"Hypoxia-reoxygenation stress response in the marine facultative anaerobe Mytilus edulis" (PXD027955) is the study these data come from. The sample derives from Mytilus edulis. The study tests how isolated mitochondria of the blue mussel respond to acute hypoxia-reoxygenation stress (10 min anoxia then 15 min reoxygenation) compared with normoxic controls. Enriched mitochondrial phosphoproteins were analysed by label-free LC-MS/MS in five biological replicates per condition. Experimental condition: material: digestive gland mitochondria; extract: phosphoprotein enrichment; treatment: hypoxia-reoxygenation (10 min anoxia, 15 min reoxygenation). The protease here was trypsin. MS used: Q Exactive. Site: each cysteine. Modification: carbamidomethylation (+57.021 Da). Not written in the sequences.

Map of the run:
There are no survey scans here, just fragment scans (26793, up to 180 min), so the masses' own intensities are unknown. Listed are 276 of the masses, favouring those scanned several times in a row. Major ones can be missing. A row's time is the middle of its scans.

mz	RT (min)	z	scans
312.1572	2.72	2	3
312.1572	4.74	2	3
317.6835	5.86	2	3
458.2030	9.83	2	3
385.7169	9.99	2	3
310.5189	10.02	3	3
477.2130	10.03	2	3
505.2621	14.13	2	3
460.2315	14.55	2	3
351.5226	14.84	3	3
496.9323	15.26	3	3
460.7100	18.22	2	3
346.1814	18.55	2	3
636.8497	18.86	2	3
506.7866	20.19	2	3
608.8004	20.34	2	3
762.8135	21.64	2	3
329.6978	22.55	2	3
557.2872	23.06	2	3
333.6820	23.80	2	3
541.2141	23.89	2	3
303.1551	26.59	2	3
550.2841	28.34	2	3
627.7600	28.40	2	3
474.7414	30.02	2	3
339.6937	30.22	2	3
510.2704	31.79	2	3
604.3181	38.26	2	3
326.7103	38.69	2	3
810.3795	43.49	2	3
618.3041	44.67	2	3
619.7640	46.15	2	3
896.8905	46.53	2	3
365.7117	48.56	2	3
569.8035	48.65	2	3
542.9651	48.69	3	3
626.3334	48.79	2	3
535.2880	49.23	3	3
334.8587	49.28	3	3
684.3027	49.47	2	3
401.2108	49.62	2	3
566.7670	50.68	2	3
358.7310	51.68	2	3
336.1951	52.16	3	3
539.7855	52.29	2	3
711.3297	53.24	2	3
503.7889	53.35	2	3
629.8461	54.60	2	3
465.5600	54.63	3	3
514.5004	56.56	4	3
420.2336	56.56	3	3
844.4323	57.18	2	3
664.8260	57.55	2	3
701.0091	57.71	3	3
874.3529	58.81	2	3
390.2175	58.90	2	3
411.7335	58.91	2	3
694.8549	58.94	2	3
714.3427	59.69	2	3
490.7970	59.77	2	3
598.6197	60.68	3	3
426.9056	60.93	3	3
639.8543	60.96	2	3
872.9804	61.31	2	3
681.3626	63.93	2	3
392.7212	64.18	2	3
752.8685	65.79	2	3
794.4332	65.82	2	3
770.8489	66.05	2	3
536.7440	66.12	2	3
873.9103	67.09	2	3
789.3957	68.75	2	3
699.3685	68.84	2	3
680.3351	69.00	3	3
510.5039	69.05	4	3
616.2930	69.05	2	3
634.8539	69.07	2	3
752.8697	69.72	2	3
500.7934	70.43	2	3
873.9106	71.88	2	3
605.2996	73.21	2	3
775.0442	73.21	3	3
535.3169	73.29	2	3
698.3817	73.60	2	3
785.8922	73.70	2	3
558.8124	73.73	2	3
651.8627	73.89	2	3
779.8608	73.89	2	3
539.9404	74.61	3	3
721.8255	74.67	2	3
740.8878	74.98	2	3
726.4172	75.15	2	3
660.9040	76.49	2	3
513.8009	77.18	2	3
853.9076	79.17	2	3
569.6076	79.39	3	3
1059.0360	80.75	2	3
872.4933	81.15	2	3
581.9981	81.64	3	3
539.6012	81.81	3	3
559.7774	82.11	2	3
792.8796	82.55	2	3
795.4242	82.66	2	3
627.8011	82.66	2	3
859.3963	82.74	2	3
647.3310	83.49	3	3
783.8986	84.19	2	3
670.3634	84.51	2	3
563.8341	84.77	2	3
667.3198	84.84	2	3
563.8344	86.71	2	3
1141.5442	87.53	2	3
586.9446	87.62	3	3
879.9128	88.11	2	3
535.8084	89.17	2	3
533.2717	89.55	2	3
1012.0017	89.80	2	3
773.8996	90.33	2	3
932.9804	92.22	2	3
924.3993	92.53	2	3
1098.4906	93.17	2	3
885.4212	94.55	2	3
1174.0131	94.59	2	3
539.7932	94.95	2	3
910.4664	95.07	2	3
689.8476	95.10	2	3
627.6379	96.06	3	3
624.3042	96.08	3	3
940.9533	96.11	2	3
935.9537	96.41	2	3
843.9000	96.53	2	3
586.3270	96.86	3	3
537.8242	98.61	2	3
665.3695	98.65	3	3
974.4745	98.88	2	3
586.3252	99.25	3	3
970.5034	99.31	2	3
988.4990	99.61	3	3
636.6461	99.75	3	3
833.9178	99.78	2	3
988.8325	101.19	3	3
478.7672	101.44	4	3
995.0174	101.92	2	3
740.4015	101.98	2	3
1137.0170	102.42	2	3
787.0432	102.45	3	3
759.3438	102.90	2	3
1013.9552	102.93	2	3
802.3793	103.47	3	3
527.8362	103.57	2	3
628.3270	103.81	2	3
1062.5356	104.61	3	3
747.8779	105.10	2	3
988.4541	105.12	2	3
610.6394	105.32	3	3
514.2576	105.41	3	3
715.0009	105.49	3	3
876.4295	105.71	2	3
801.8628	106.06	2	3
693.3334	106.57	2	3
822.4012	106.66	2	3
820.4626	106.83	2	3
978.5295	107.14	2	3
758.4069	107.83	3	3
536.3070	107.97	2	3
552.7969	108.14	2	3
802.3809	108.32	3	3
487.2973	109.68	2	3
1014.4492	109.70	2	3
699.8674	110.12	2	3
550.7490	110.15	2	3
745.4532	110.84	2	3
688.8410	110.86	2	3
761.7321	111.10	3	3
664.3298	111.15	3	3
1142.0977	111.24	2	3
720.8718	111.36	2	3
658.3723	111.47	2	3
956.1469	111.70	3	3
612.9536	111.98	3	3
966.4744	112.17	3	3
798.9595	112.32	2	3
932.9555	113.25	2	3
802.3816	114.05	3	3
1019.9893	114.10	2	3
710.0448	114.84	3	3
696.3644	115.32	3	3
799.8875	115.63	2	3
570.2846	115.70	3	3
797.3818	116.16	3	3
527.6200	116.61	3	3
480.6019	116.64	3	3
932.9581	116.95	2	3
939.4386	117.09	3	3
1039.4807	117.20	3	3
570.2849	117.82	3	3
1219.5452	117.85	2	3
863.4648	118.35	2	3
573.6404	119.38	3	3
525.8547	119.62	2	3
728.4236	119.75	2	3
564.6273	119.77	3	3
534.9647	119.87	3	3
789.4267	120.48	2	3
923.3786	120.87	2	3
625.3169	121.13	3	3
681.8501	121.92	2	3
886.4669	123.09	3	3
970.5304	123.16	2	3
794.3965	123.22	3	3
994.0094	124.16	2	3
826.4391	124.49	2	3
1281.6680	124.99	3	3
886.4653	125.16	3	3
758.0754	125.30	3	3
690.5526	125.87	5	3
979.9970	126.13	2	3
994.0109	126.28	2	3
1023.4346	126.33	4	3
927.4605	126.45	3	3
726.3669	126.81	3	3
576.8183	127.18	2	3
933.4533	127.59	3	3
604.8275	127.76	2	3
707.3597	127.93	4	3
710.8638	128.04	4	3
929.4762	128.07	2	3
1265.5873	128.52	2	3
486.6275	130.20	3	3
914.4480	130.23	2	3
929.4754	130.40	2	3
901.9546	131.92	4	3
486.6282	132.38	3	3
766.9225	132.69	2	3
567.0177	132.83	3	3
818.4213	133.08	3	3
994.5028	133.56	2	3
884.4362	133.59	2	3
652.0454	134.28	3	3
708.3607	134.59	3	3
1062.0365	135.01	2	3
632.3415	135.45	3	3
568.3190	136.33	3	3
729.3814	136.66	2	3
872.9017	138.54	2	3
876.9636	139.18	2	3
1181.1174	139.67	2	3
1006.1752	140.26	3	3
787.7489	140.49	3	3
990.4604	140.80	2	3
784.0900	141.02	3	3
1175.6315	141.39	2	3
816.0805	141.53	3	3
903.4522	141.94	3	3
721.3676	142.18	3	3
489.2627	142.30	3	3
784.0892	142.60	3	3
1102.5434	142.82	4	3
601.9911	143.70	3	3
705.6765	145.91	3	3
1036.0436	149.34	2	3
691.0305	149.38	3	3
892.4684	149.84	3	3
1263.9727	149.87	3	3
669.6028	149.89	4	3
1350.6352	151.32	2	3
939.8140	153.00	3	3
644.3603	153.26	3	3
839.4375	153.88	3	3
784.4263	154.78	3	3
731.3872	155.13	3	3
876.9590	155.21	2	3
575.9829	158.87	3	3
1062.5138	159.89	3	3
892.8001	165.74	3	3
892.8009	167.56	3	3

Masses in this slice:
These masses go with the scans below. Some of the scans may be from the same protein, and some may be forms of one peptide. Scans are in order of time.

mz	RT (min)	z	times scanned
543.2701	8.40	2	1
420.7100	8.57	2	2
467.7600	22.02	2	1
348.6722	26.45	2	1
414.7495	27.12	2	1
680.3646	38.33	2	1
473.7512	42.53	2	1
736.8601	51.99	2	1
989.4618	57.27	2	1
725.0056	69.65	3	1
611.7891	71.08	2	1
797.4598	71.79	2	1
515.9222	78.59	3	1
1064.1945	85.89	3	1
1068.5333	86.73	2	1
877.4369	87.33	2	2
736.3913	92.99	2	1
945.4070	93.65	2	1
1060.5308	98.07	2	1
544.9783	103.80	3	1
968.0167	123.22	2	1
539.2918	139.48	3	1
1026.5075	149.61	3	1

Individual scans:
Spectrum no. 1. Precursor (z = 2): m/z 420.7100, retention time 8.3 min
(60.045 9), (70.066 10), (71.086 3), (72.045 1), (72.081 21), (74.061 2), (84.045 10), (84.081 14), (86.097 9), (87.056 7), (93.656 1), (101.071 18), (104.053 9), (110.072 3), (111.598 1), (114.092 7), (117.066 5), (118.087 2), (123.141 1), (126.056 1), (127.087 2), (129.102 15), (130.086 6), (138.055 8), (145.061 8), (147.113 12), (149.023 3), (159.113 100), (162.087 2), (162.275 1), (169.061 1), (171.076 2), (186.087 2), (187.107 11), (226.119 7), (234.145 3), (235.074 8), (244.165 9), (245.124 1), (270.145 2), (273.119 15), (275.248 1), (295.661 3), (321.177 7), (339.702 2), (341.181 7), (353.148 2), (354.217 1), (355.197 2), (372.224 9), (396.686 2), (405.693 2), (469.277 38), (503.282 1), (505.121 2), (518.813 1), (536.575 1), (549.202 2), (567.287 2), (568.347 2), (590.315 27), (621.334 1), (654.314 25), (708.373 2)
Top hit: SVSM(ox)VSSK - 99%
Source protein: TLN (MEDL_3174, A0A8S3Q0V7)
Fragment matches: 60.045: a1, 72.081: immonium V, 84.081: immonium K-NH3, 104.053: immonium M, 129.102: y1-H2O, 130.086: y1-NH3, 147.113: y1, 159.113: a2, 187.107: b2, 234.145: y2, 235.074: internal SM(ox), 321.177: y3, 503.282: y5-CH4SO, 590.315: y6-CH4SO, 654.314: y6

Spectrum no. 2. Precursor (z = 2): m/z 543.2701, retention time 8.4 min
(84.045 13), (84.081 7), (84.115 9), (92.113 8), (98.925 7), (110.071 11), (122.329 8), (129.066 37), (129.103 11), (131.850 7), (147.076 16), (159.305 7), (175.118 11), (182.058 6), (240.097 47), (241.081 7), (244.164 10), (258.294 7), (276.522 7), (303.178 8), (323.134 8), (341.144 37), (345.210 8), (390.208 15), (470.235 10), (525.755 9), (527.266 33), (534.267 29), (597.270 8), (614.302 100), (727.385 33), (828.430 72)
Top hit: EQTLSHSQR - 99%
Source protein: TLN (MEDL_3174, A0A8S3Q0V7)
Fragment matches: 84.045: immonium E-H2O, 110.071: immonium H, 175.118: y1, 240.097: b2-H2O, 241.081: b2-NH3, 303.178: y2, 341.144: b3-H2O, 390.208: y3, 470.235: y8-NH3(2+), 527.266: y4, 534.267: prec-H2O(2+), 597.270: y5-NH3, 614.302: y5, 727.385: y6, 828.430: y7

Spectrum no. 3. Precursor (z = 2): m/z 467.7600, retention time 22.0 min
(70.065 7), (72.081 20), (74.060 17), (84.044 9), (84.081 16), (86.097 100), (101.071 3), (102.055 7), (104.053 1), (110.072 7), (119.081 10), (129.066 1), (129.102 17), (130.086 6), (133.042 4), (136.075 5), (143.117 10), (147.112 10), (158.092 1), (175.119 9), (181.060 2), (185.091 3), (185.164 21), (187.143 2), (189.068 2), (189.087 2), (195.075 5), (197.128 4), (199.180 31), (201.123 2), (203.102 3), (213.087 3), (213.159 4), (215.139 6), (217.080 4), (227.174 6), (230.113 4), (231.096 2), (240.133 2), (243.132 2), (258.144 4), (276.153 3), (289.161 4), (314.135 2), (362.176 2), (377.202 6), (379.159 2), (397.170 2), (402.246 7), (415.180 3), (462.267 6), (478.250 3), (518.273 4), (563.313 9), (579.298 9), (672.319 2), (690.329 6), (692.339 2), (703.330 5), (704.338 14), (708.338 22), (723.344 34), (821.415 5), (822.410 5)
Top hit: LIETTTEK - 99%
Source protein: TLN (MEDL_3174, A0A8S3Q0V7)
Fragment matches: 74.060: immonium T, 84.044: immonium E-H2O, 84.081: immonium K-NH3, 86.097: immonium L/I, 102.055: immonium E, 129.102: y1-H2O, 130.086: y1-NH3, 147.112: y1, 199.180: a2, 227.174: b2, 258.144: y2-H2O, 276.153: y2, 377.202: y3, 478.250: y4, 579.298: y5, 690.329: y6-H2O, 708.338: y6, 821.415: y7

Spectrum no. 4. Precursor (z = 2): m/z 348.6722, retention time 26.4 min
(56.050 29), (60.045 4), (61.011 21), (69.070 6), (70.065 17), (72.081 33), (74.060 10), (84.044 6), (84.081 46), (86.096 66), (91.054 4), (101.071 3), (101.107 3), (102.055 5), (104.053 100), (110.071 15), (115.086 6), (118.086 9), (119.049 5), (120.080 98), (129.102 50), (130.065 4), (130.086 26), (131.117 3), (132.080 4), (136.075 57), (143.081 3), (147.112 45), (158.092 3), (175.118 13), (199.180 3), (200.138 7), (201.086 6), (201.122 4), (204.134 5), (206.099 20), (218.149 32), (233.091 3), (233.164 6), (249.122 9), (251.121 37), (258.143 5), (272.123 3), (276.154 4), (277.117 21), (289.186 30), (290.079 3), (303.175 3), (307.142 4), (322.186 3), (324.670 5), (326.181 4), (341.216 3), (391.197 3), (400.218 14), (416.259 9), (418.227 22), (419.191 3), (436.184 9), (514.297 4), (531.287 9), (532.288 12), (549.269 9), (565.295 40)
Top hit: unassigned

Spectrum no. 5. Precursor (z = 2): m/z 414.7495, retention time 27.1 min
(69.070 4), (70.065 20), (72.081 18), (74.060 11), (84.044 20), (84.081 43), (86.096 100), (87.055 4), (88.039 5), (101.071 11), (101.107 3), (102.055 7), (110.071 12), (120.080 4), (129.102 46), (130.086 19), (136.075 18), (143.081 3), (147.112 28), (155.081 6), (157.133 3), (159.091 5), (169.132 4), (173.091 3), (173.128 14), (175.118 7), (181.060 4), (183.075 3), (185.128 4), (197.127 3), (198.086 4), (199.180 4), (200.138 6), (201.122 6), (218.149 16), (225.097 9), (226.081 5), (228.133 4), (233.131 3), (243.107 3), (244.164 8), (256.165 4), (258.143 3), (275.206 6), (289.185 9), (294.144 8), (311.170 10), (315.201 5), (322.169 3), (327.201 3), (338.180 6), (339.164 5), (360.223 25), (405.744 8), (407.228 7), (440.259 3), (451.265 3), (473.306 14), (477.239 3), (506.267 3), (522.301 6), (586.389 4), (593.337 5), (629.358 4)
Top hit: QNIIAAAK - 99%
Source protein: TLN (MEDL_3174, A0A8S3Q0V7)
Fragment matches: 84.044: immonium Q-NH3, 84.081: immonium K-NH3, 86.096: immonium L/I, 87.055: immonium N, 101.071: a1, 101.107: immonium K, 129.102: y1-H2O, 130.086: y1-NH3, 143.081: internal AA, 147.112: y1, 157.133: internal IA-CO, 185.128: internal IA, 200.138: y2-H2O, 201.122: y2-NH3, 218.149: y2, 225.097: b2-H2O, 226.081: b2-NH3, 228.133: internal NI, 243.107: b2, 256.165: internal IAA, 289.185: y3, 327.201: internal IAAA, 338.180: b3-H2O, 339.164: b3-NH3, 360.223: y4, 405.744: prec-H2O(2+), 451.265: b4-H2O, 473.306: y5, 522.301: b5-H2O, 586.389: y6, 593.337: b6-H2O

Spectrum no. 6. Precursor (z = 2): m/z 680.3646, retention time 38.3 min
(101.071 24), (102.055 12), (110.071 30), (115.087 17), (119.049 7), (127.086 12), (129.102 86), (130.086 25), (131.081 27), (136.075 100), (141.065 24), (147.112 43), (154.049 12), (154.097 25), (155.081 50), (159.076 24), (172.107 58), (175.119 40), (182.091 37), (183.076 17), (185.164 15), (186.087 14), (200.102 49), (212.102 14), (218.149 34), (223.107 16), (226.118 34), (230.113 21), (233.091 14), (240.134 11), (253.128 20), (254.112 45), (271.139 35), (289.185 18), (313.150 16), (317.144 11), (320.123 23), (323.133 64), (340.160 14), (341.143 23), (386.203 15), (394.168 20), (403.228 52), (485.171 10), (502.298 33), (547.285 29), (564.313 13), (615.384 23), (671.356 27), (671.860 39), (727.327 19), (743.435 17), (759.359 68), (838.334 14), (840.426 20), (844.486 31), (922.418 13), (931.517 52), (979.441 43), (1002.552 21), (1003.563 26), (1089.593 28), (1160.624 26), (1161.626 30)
Top hit: QAASASTQLVNAAK - 99%
Source protein: TLN (MEDL_3174, A0A8S3Q0V7)
Fragment matches: 101.071: a1, 129.102: y1-H2O, 130.086: y1-NH3, 131.081: internal AS-CO, 141.065: internal AS-H2O, 147.112: y1, 159.076: internal AS, 172.107: a2, 182.091: b2-H2O, 183.076: b2-NH3, 186.087: internal NA, 200.102: b2, 212.102: internal TQ-H2O, 218.149: y2, 230.113: internal TQ, 253.128: b3-H2O, 254.112: b3-NH3, 271.139: b3, 289.185: y3, 317.144: internal STQ, 340.160: b4-H2O, 341.143: b4-NH3, 386.203: y4-NH3, 403.228: y4, 502.298: y5, 615.384: y6, 671.356: prec-H2O(2+), 671.860: prec-H2O(2+) iso1, 727.327: b8-H2O, 743.435: y7, 840.426: b9-H2O, 844.486: y8, 931.517: y9, 1002.552: y10, 1003.563: y10 iso1, 1089.593: y11, 1160.624: y12, 1161.626: y12 iso1

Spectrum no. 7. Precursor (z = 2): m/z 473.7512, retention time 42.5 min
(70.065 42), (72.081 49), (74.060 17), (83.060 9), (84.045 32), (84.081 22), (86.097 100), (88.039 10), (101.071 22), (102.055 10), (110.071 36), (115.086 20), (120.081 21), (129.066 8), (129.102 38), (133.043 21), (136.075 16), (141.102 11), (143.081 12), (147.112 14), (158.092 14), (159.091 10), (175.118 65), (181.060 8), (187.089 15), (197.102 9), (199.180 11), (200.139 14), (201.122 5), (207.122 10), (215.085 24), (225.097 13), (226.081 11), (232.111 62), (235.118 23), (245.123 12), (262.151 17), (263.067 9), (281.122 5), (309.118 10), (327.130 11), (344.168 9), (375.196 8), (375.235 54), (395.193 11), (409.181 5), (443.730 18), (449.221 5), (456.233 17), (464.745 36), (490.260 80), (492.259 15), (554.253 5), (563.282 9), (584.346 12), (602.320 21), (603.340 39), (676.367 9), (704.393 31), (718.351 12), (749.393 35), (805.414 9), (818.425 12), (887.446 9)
Top hit: QNTLDLSR - 99%
Source protein: TLN (MEDL_3174, A0A8S3Q0V7)
Fragment matches: 74.060: immonium T, 84.045: immonium Q-NH3, 86.097: immonium L/I, 88.039: immonium D, 101.071: a1, 158.092: y1-NH3, 175.118: y1, 225.097: b2-H2O, 226.081: b2-NH3, 245.123: y2-NH3, 262.151: y2, 327.130: b3-NH3, 375.235: y3, 464.745: prec-H2O(2+), 490.260: y4, 554.253: b5-H2O, 603.340: y5, 704.393: y6, 818.425: y7

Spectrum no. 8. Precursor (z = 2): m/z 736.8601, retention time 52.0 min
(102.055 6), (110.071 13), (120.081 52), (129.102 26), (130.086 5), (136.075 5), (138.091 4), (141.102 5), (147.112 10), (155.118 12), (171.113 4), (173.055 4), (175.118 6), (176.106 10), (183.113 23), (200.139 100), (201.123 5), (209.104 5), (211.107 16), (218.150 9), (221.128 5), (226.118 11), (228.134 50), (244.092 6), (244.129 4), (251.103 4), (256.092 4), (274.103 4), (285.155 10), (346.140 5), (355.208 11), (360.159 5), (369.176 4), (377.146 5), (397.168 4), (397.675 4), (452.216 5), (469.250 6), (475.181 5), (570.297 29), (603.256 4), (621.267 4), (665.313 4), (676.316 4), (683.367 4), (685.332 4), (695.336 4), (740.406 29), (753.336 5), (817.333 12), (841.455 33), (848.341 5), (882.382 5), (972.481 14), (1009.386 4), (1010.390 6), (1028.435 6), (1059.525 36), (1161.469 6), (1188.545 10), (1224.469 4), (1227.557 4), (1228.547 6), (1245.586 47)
Top hit: NLGESMTGITNHAK - 99%
Source protein: TLN (MEDL_3174, A0A8S3Q0V7)
Fragment matches: 102.055: immonium E, 110.071: immonium H, 129.102: y1-H2O, 130.086: y1-NH3, 147.112: y1, 171.113: internal LG, 200.139: a2, 201.123: y2-NH3, 209.104: internal HA, 211.107: b2-NH3, 218.150: y2, 228.134: b2, 256.092: internal GES-H2O, 274.103: internal GES, 285.155: b3, 355.208: y3, 377.146: internal SMTG, 397.168: b4-NH3, 469.250: y4, 570.297: y5, 740.406: y7, 841.455: y8, 972.481: y9, 1059.525: y10, 1228.547: y12-NH3, 1245.586: y12

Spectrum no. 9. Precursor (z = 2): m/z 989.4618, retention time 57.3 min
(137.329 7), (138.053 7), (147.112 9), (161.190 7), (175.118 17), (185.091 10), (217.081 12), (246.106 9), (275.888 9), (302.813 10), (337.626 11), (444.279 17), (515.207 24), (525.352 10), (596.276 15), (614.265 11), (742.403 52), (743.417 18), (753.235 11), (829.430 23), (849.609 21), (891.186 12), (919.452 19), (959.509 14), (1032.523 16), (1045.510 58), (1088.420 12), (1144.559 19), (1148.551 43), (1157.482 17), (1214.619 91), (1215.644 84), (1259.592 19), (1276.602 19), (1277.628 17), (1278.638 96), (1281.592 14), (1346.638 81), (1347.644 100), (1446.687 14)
Top hit: no peptide assigned

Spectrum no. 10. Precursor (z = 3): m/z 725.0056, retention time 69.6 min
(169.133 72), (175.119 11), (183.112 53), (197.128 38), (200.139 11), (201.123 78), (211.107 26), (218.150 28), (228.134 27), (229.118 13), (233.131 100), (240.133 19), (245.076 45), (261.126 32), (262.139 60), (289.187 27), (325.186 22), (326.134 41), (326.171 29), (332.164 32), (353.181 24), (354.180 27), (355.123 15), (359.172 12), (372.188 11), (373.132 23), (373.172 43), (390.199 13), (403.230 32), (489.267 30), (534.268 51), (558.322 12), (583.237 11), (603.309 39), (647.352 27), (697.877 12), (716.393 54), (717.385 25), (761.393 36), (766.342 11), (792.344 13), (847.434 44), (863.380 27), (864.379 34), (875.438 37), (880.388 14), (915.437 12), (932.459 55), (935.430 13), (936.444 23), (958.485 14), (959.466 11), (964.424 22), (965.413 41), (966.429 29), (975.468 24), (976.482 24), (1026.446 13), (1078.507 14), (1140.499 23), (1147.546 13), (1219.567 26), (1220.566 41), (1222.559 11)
Top hit: M(ox)LAALHEDENTGNNLMNAAK - 99%
Source protein: TLN (MEDL_3174, A0A8S3Q0V7)
Fragment matches: 197.128: b2-CH4SO, 200.139: y2-H2O, 201.123: y2-NH3, 218.150: y2, 233.131: a2, 261.126: b2, 289.187: y3, 332.164: b3, 359.172: internal NLM, 403.230: y4, 534.268: y5, 647.352: y6, 761.393: y7, 875.438: y8, 915.437: y9-NH3, 932.459: y9, 1026.446: b9, 1140.499: b10, 1147.546: y11

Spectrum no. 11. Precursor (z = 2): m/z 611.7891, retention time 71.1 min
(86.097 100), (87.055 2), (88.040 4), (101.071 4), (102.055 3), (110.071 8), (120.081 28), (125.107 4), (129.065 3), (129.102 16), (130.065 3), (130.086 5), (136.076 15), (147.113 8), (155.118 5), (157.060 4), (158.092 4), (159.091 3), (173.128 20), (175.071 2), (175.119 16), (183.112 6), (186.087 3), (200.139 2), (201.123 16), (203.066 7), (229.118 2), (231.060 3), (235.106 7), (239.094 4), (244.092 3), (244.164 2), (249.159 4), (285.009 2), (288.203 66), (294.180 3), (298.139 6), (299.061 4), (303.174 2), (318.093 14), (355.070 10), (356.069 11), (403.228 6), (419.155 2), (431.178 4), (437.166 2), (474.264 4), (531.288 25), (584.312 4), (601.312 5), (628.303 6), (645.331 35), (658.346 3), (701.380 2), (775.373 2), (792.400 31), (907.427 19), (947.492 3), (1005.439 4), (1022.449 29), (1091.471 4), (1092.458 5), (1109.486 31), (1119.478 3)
Top hit: LSDDFNGADLR - 99%
Source protein: PSMC6 (MEDL_5077, A0A8S3Q396)
Fragment matches: 86.097: immonium L/I, 87.055: immonium N, 88.040: immonium D, 101.071: internal GA-CO, 120.081: immonium F, 129.065: internal GA, 158.092: y1-NH3, 173.128: a2, 175.071: internal SD-CO, 175.119: y1, 183.112: b2-H2O, 201.123: b2, 203.066: internal SD, 229.118: internal DL, 231.060: internal DD, 244.092: internal GAD, 288.203: y2, 298.139: b3-H2O, 318.093: internal SDD, 403.228: y3, 431.178: b4, 474.264: y4, 531.288: y5, 628.303: y6-NH3, 645.331: y6, 775.373: y7-NH3, 792.400: y7, 907.427: y8, 1022.449: y9, 1091.471: y10-H2O, 1092.458: y10-NH3, 1109.486: y10

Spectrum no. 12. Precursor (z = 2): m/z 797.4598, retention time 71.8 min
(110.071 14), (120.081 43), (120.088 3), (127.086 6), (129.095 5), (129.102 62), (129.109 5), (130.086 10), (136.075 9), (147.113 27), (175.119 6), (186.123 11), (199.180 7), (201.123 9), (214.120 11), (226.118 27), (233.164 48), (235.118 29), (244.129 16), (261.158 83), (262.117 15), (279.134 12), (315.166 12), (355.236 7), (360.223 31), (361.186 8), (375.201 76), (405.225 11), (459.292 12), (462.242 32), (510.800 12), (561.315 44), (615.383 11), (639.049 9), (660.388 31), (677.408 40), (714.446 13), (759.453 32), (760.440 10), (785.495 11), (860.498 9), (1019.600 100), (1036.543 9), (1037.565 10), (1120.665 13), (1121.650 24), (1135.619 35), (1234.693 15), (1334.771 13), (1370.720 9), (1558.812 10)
Top hit: IFNVTPHAVGVVVNK - 99%
Source protein: Large ribosomal subunit protein eL21 (MEDL_38695, A0A8S3T170)
Fragment matches: 110.071: immonium H, 120.081: immonium F, 129.102: y1-H2O, 130.086: y1-NH3, 147.113: y1, 186.123: internal NV-CO, 201.123: internal VT, 214.120: internal NV, 233.164: a2, 235.118: internal PH, 244.129: y2-NH3, 261.158: b2, 262.117: internal FN, 315.166: internal NVT, 355.236: internal VGVV, 360.223: y3, 361.186: internal FNV, 375.201: b3, 405.225: b7(2+), 459.292: y4, 462.242: internal PHAVG, 561.315: internal PHAVGV, 615.383: y6, 714.446: y7, 785.495: y8, 1019.600: y10, 1036.543: b10, 1120.665: y11, 1135.619: b11, 1234.693: b12

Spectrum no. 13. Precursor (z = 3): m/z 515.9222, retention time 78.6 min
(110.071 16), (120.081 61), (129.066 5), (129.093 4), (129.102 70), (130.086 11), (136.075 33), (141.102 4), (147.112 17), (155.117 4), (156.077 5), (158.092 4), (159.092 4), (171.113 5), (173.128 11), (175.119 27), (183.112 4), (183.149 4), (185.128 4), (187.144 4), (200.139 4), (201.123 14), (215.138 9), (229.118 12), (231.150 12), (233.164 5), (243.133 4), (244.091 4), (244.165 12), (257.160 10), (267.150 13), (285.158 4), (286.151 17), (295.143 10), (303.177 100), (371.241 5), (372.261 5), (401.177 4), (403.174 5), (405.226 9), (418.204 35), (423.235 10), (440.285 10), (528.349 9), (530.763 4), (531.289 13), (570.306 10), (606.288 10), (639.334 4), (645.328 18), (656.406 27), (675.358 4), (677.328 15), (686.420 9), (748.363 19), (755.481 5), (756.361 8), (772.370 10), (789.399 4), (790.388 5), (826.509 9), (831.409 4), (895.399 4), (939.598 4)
Top hit: KFFFSDQNIDQR selected as M+1 - 99%
Source protein: TLN (MEDL_3174, A0A8S3Q0V7)
Fragment matches: 120.081: immonium F, 158.092: y1-NH3, 175.119: y1, 201.123: internal ID-CO, 229.118: internal ID, 244.091: internal DQ, 267.150: internal FF-CO, 286.151: y2-NH3, 295.143: internal FF, 303.177: y2, 401.177: y3-NH3, 405.226: b3-H2O, 418.204: y3, 423.235: b3, 531.289: y4, 570.306: b4, 639.334: b5-H2O, 645.328: y5, 756.361: y6-NH3, 772.370: b6

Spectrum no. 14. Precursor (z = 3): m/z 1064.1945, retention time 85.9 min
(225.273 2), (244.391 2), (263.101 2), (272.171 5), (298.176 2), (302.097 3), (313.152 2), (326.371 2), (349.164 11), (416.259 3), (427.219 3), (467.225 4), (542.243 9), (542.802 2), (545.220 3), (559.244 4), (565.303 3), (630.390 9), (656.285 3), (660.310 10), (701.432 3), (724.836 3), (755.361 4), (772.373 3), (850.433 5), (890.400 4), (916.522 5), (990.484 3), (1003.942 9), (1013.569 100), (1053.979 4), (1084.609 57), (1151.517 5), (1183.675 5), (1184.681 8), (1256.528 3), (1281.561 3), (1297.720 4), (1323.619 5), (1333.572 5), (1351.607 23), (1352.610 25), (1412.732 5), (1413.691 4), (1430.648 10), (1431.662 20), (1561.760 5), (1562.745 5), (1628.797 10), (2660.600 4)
Top hit: AKDHLGIDGEDEAPISEDNVAPSQATIIQR selected as M+1 - 99%
Source protein: TLN (MEDL_3174, A0A8S3Q0V7)
Fragment matches: 298.176: internal PIS, 302.097: internal DGE, 416.259: y3, 427.219: internal PISE, 542.243: internal PISED, 542.802: y10(2+), 565.303: b5, 630.390: y5, 656.285: internal PISEDN, 701.432: y6, 724.836: b14(2+), 772.373: b15-H2O(2+), 850.433: b8, 916.522: y8, 1003.942: b19(2+), 1013.569: y9, 1084.609: y10, 1151.517: b11, 1183.675: y11, 1184.681: y11 iso1, 1297.720: y12, 1323.619: a13, 1333.572: b13-H2O, 1351.607: b13, 1352.610: b13 iso1, 1412.732: y13, 1430.648: b14-H2O, 1431.662: b14-NH3, 1561.760: b15, 1628.797: y15

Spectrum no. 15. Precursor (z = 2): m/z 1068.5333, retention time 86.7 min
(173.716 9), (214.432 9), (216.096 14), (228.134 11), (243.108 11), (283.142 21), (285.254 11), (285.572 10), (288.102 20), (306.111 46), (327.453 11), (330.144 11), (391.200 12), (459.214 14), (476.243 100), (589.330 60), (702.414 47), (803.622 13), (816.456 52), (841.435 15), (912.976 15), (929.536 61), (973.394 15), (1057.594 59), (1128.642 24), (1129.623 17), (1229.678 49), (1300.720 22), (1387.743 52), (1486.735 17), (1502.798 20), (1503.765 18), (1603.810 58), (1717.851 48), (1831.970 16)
Top hit: ASM(ox)LNTDSATAQLNLINQSK - 99%
Source protein: TLN (MEDL_3174, A0A8S3Q0V7)
Fragment matches: 216.096: internal NT, 228.134: internal LN, 243.108: internal NQ, 288.102: b3-H2O, 306.111: b3, 459.214: y4-NH3, 476.243: y4, 589.330: y5, 702.414: y6, 816.456: y7, 929.536: y8, 1057.594: y9, 1128.642: y10, 1229.678: y11, 1300.720: y12, 1387.743: y13, 1502.798: y14, 1603.810: y15, 1717.851: y16

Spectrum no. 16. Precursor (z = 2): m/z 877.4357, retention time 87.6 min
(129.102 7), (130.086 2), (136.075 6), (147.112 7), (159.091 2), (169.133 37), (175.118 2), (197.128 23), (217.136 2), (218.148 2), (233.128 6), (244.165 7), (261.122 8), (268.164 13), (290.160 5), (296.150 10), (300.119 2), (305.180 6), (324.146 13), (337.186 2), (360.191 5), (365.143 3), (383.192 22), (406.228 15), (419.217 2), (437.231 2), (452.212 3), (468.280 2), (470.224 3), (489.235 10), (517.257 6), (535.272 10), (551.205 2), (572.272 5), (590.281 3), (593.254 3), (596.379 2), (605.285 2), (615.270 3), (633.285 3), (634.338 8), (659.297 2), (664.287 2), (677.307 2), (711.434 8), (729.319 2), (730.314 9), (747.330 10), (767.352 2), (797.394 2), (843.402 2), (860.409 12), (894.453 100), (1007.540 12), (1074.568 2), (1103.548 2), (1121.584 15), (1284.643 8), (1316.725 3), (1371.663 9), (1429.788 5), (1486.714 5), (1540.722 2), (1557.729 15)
Top hit: PVADSYNIPYVETSAK - 99%
Source protein: small monomeric GTPase (MEDL_38439, A0A8S3T476)
Fragment matches: 129.102: y1-H2O, 130.086: y1-NH3, 136.075: immonium Y, 147.112: y1, 169.133: a2, 197.128: b2, 218.148: y2, 233.128: internal PY-CO, 261.122: internal PY, 268.164: b3, 305.180: y3, 360.191: internal PYV, 365.143: internal SYN, 383.192: b4, 406.228: y4, 452.212: b5-H2O, 470.224: b5, 489.235: internal PYVE, 517.257: y5-H2O, 535.272: y5, 590.281: internal PYVET, 615.270: b6-H2O, 633.285: b6, 634.338: y6, 677.307: internal PYVETS, 729.319: b7-H2O, 747.330: b7, 797.394: y7, 860.409: b8, 894.453: y8, 1007.540: y9, 1121.584: y10, 1284.643: y11, 1371.663: y12, 1486.714: y13, 1540.722: y14-NH3, 1557.729: y14

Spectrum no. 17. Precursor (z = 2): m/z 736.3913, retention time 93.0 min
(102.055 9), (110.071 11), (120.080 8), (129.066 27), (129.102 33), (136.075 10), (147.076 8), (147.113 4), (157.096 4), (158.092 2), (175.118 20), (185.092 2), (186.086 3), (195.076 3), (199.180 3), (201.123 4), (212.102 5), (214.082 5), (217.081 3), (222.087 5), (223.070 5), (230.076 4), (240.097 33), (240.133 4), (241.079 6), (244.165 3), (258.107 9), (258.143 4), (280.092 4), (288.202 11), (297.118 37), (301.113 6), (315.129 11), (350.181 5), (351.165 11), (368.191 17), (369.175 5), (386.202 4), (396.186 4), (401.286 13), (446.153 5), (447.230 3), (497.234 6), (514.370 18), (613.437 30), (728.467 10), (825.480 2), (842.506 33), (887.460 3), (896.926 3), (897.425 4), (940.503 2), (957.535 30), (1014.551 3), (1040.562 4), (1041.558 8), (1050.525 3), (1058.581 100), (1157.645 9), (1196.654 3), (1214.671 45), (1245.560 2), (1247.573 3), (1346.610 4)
Top hit: EQGVTDNDVLLLR - 99%
Source protein: TLN (MEDL_3174, A0A8S3Q0V7)
Fragment matches: 102.055: a1, 129.102: internal GV-CO, 157.096: internal GV, 158.092: y1-NH3, 175.118: y1, 186.086: internal QG, 201.123: internal VT, 217.081: internal TD, 230.076: internal DN, 240.097: b2-H2O, 240.133: internal GVT-H2O, 241.079: b2-NH3, 258.107: b2, 258.143: internal GVT, 288.202: y2, 297.118: b3-H2O, 315.129: b3, 386.202: internal QGVT, 396.186: b4-H2O, 401.286: y3, 446.153: internal TDND, 497.234: b5-H2O, 514.370: y4, 613.437: y5, 728.467: y6, 825.480: y7-NH3, 842.506: y7, 940.503: y8-NH3, 957.535: y8, 1040.562: y9-H2O, 1041.558: y9-NH3, 1058.581: y9, 1157.645: y10, 1196.654: y11-H2O, 1214.671: y11

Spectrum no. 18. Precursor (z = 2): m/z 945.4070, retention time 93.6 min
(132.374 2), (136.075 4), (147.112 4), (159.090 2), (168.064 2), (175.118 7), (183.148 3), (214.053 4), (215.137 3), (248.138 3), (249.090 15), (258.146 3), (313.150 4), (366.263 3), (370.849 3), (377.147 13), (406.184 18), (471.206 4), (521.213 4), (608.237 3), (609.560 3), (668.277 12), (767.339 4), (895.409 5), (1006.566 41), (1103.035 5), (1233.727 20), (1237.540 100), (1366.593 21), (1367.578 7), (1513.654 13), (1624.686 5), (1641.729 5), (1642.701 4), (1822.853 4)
Top hit: TM(ox)QFEPNMQVFDACR - 99%
Source protein: TLN (MEDL_3174, A0A8S3Q0V7)
Fragment matches: 175.118: y1, 249.090: b2, 313.150: b3-CH4SO, 377.147: b3, 406.184: y3, 521.213: y4, 668.277: y5, 767.339: y6, 895.409: y7, 1237.540: y10, 1366.593: y11, 1513.654: y12, 1624.686: y13-NH3, 1641.729: y13

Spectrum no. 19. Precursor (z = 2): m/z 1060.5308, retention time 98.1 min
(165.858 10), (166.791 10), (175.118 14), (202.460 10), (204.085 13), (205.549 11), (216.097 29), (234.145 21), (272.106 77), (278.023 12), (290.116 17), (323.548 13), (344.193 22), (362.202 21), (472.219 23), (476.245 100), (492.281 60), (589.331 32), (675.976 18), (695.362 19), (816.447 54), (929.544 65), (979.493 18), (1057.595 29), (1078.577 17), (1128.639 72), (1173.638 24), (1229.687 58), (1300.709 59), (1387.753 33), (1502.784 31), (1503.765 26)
Compared with scan 15, this peptide measures about 16.01 Da lighter. Shared peaks include that scan's y7, y8, y9, y10, y11, y12, y13 and y14.
Top hit: ASMLNTDSATAQLNLINQSK - 99%
Source protein: TLN (MEDL_3174, A0A8S3Q0V7)
Fragment matches: 216.097: internal NT, 234.145: y2, 272.106: b3-H2O, 290.116: b3, 344.193: y3-H2O, 362.202: y3, 476.245: y4, 589.331: y5, 816.447: y7, 929.544: y8, 1057.595: y9, 1128.639: y10, 1229.687: y11, 1300.709: y12, 1387.753: y13, 1502.784: y14

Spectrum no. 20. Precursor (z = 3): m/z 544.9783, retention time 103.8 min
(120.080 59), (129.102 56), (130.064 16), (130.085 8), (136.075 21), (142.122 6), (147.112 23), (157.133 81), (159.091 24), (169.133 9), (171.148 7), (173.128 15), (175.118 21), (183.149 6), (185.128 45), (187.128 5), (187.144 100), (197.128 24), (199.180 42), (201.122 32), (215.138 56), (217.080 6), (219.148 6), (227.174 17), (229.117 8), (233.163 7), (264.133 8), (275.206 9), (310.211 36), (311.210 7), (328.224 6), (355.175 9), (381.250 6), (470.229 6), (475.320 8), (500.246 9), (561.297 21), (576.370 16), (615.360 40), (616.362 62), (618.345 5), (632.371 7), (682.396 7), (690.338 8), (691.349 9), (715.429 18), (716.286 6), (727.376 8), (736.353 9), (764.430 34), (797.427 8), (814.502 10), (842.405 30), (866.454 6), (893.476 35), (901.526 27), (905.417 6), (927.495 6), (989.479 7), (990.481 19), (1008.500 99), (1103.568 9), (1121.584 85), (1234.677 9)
Top hit: ALITIIDEGMTSIKK - 99%
Source protein: TLN (MEDL_3174, A0A8S3Q0V7)
Fragment matches: 129.102: y1-H2O, 130.085: y1-NH3, 147.112: y1, 157.133: a2, 185.128: b2, 275.206: y2, 310.211: internal LIT-H2O, 328.224: internal LIT, 381.250: b4-H2O, 475.320: y4, 561.297: y10(2+), 576.370: y5, 764.430: y7, 893.476: y8, 990.481: y9-H2O, 1008.500: y9, 1103.568: y10-H2O, 1121.584: y10, 1234.677: y11

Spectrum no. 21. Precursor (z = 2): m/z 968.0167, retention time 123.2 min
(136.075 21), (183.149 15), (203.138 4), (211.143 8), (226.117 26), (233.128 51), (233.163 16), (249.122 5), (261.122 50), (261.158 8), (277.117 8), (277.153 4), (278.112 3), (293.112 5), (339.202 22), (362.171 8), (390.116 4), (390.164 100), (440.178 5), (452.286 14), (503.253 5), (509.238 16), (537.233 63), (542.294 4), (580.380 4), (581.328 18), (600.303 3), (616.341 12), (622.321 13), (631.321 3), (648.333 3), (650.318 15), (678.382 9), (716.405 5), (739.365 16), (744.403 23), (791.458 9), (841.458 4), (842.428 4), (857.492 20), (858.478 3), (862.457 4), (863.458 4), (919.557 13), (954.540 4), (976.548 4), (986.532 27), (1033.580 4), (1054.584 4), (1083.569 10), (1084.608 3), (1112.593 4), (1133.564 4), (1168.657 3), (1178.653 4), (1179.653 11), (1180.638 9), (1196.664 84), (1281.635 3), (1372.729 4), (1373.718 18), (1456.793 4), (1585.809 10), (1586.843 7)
Top hit: YNKPQILEPIPYEFIA - 99%
Source protein: Large ribosomal subunit protein eL21 (MEDL_38695, A0A8S3T170)
Fragment matches: 136.075: immonium Y, 203.138: y2, 278.112: b2, 339.202: internal PQI, 390.164: internal PYE, 440.178: internal YEF, 452.286: internal PQIL, 503.253: b4, 537.233: internal PYEF, 542.294: b9(2+), 581.328: internal PQILE, 600.303: internal PIPYE, 631.321: b5, 650.318: internal PYEFI, 678.382: internal PQILEP, 716.405: a6, 739.365: y6, 744.403: b6, 857.492: b7, 986.532: b8, 1083.569: b9, 1178.653: b10-H2O, 1179.653: b10-NH3, 1196.664: b10, 1456.793: b12, 1585.809: b13

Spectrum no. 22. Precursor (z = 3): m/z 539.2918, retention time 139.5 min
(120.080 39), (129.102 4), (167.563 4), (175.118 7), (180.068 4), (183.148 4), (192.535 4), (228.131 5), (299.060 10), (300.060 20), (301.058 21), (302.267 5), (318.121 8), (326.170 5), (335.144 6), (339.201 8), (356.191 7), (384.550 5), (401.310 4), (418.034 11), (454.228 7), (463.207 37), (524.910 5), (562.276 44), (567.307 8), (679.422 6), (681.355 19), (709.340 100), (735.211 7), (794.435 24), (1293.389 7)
Top hit: DPIQLNLLFVQCR - 99%
Source protein: TLN (MEDL_3174, A0A8S3Q0V7)
Fragment matches: 120.080: immonium F, 175.118: y1, 228.131: internal LN, 318.121: y2-NH3, 326.170: b3, 335.144: y2, 339.201: internal PIQ, 356.191: internal QLN, 454.228: b4, 463.207: y3, 562.276: y4, 567.307: b5, 681.355: b6, 709.340: y5, 794.435: b7

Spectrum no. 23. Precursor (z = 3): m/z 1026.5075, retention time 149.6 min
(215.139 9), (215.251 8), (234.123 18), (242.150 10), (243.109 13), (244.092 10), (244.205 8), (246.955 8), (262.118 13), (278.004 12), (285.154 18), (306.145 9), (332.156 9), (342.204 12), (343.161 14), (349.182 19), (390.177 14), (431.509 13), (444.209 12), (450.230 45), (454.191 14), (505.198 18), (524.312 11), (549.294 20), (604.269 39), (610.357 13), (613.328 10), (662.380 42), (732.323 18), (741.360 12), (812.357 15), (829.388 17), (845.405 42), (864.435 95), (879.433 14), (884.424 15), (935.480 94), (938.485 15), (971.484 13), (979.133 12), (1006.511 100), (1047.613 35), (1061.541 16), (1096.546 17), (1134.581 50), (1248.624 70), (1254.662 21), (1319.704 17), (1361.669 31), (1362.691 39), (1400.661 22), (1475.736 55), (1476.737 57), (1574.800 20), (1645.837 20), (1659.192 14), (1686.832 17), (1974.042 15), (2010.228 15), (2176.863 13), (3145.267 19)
Top hit: NFQDVQLEMNNVAVNLNQAASDIVTSSR - 99%
Source protein: TLN (MEDL_3174, A0A8S3Q0V7)
Fragment matches: 234.123: a2, 242.150: internal QL, 243.109: internal NQ, 244.092: internal QD, 262.118: b2, 285.154: internal NVA, 332.156: y3-NH3, 343.161: internal QDV, 349.182: y3, 390.177: b3, 450.230: y4, 505.198: b4, 549.294: y5, 604.269: b5, 662.380: y6, 732.323: b6, 845.405: b7, 864.435: y8, 935.480: y9, 1006.511: y10, 1134.581: y11, 1248.624: y12, 1361.669: y13, 1475.736: y14, 1476.737: y14 iso1, 1574.800: y15, 1645.837: y16

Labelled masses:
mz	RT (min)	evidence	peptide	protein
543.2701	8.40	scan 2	EQTLSHSQR	TLN (A0A8S3Q0V7)
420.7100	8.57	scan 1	SVSM(ox)VSSK	TLN (A0A8S3Q0V7)
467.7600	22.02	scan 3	LIETTTEK	TLN (A0A8S3Q0V7)
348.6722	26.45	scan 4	unassigned	-
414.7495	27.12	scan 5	QNIIAAAK	TLN (A0A8S3Q0V7)
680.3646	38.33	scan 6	QAASASTQLVNAAK	TLN (A0A8S3Q0V7)
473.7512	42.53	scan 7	QNTLDLSR	TLN (A0A8S3Q0V7)
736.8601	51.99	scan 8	NLGESMTGITNHAK	TLN (A0A8S3Q0V7)
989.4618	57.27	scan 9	unassigned	-
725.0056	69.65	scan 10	M(ox)LAALHEDENTGNNLMNAAK	TLN (A0A8S3Q0V7)
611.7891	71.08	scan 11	LSDDFNGADLR	PSMC6 (A0A8S3Q396)
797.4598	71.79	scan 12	IFNVTPHAVGVVVNK	Large ribosomal subunit protein eL21 (A0A8S3T170)
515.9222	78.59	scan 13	KFFFSDQNIDQR selected as M+1	TLN (A0A8S3Q0V7)
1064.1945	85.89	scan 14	AKDHLGIDGEDEAPISEDNVAPSQATIIQR selected as M+1	TLN (A0A8S3Q0V7)
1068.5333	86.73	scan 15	ASM(ox)LNTDSATAQLNLINQSK	TLN (A0A8S3Q0V7)
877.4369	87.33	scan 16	PVADSYNIPYVETSAK	small monomeric GTPase (A0A8S3T476)
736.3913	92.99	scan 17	EQGVTDNDVLLLR	TLN (A0A8S3Q0V7)
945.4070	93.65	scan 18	TM(ox)QFEPNMQVFDACR	TLN (A0A8S3Q0V7)
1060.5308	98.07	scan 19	ASMLNTDSATAQLNLINQSK	TLN (A0A8S3Q0V7)
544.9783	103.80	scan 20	ALITIIDEGMTSIKK	TLN (A0A8S3Q0V7)
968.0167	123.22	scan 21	YNKPQILEPIPYEFIA	Large ribosomal subunit protein eL21 (A0A8S3T170)
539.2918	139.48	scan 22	DPIQLNLLFVQCR	TLN (A0A8S3Q0V7)
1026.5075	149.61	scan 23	NFQDVQLEMNNVAVNLNQAASDIVTSSR	TLN (A0A8S3Q0V7)

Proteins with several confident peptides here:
- Scans 1, 2, 3, 5, 6, 7, 8, 10, 13, 14, 15, 17, 18, 19, 20, 22 and 23: 16 peptides of TLN (MEDL_3174, A0A8S3Q0V7). These scans cover residues 18-32, 38-45, 185-197, 199-223, 355-384, 444-467, 493-500, 552-571, 592-599, 818-831, 866-885, 1128-1155, 1201-1208 and 1296-1309 of its 1574 residues.
- Scans 12 and 21: 2 peptides of Large ribosomal subunit protein eL21 (MEDL_38695, A0A8S3T170). These scans cover residues 64-78 and 145-160 of its 160 residues.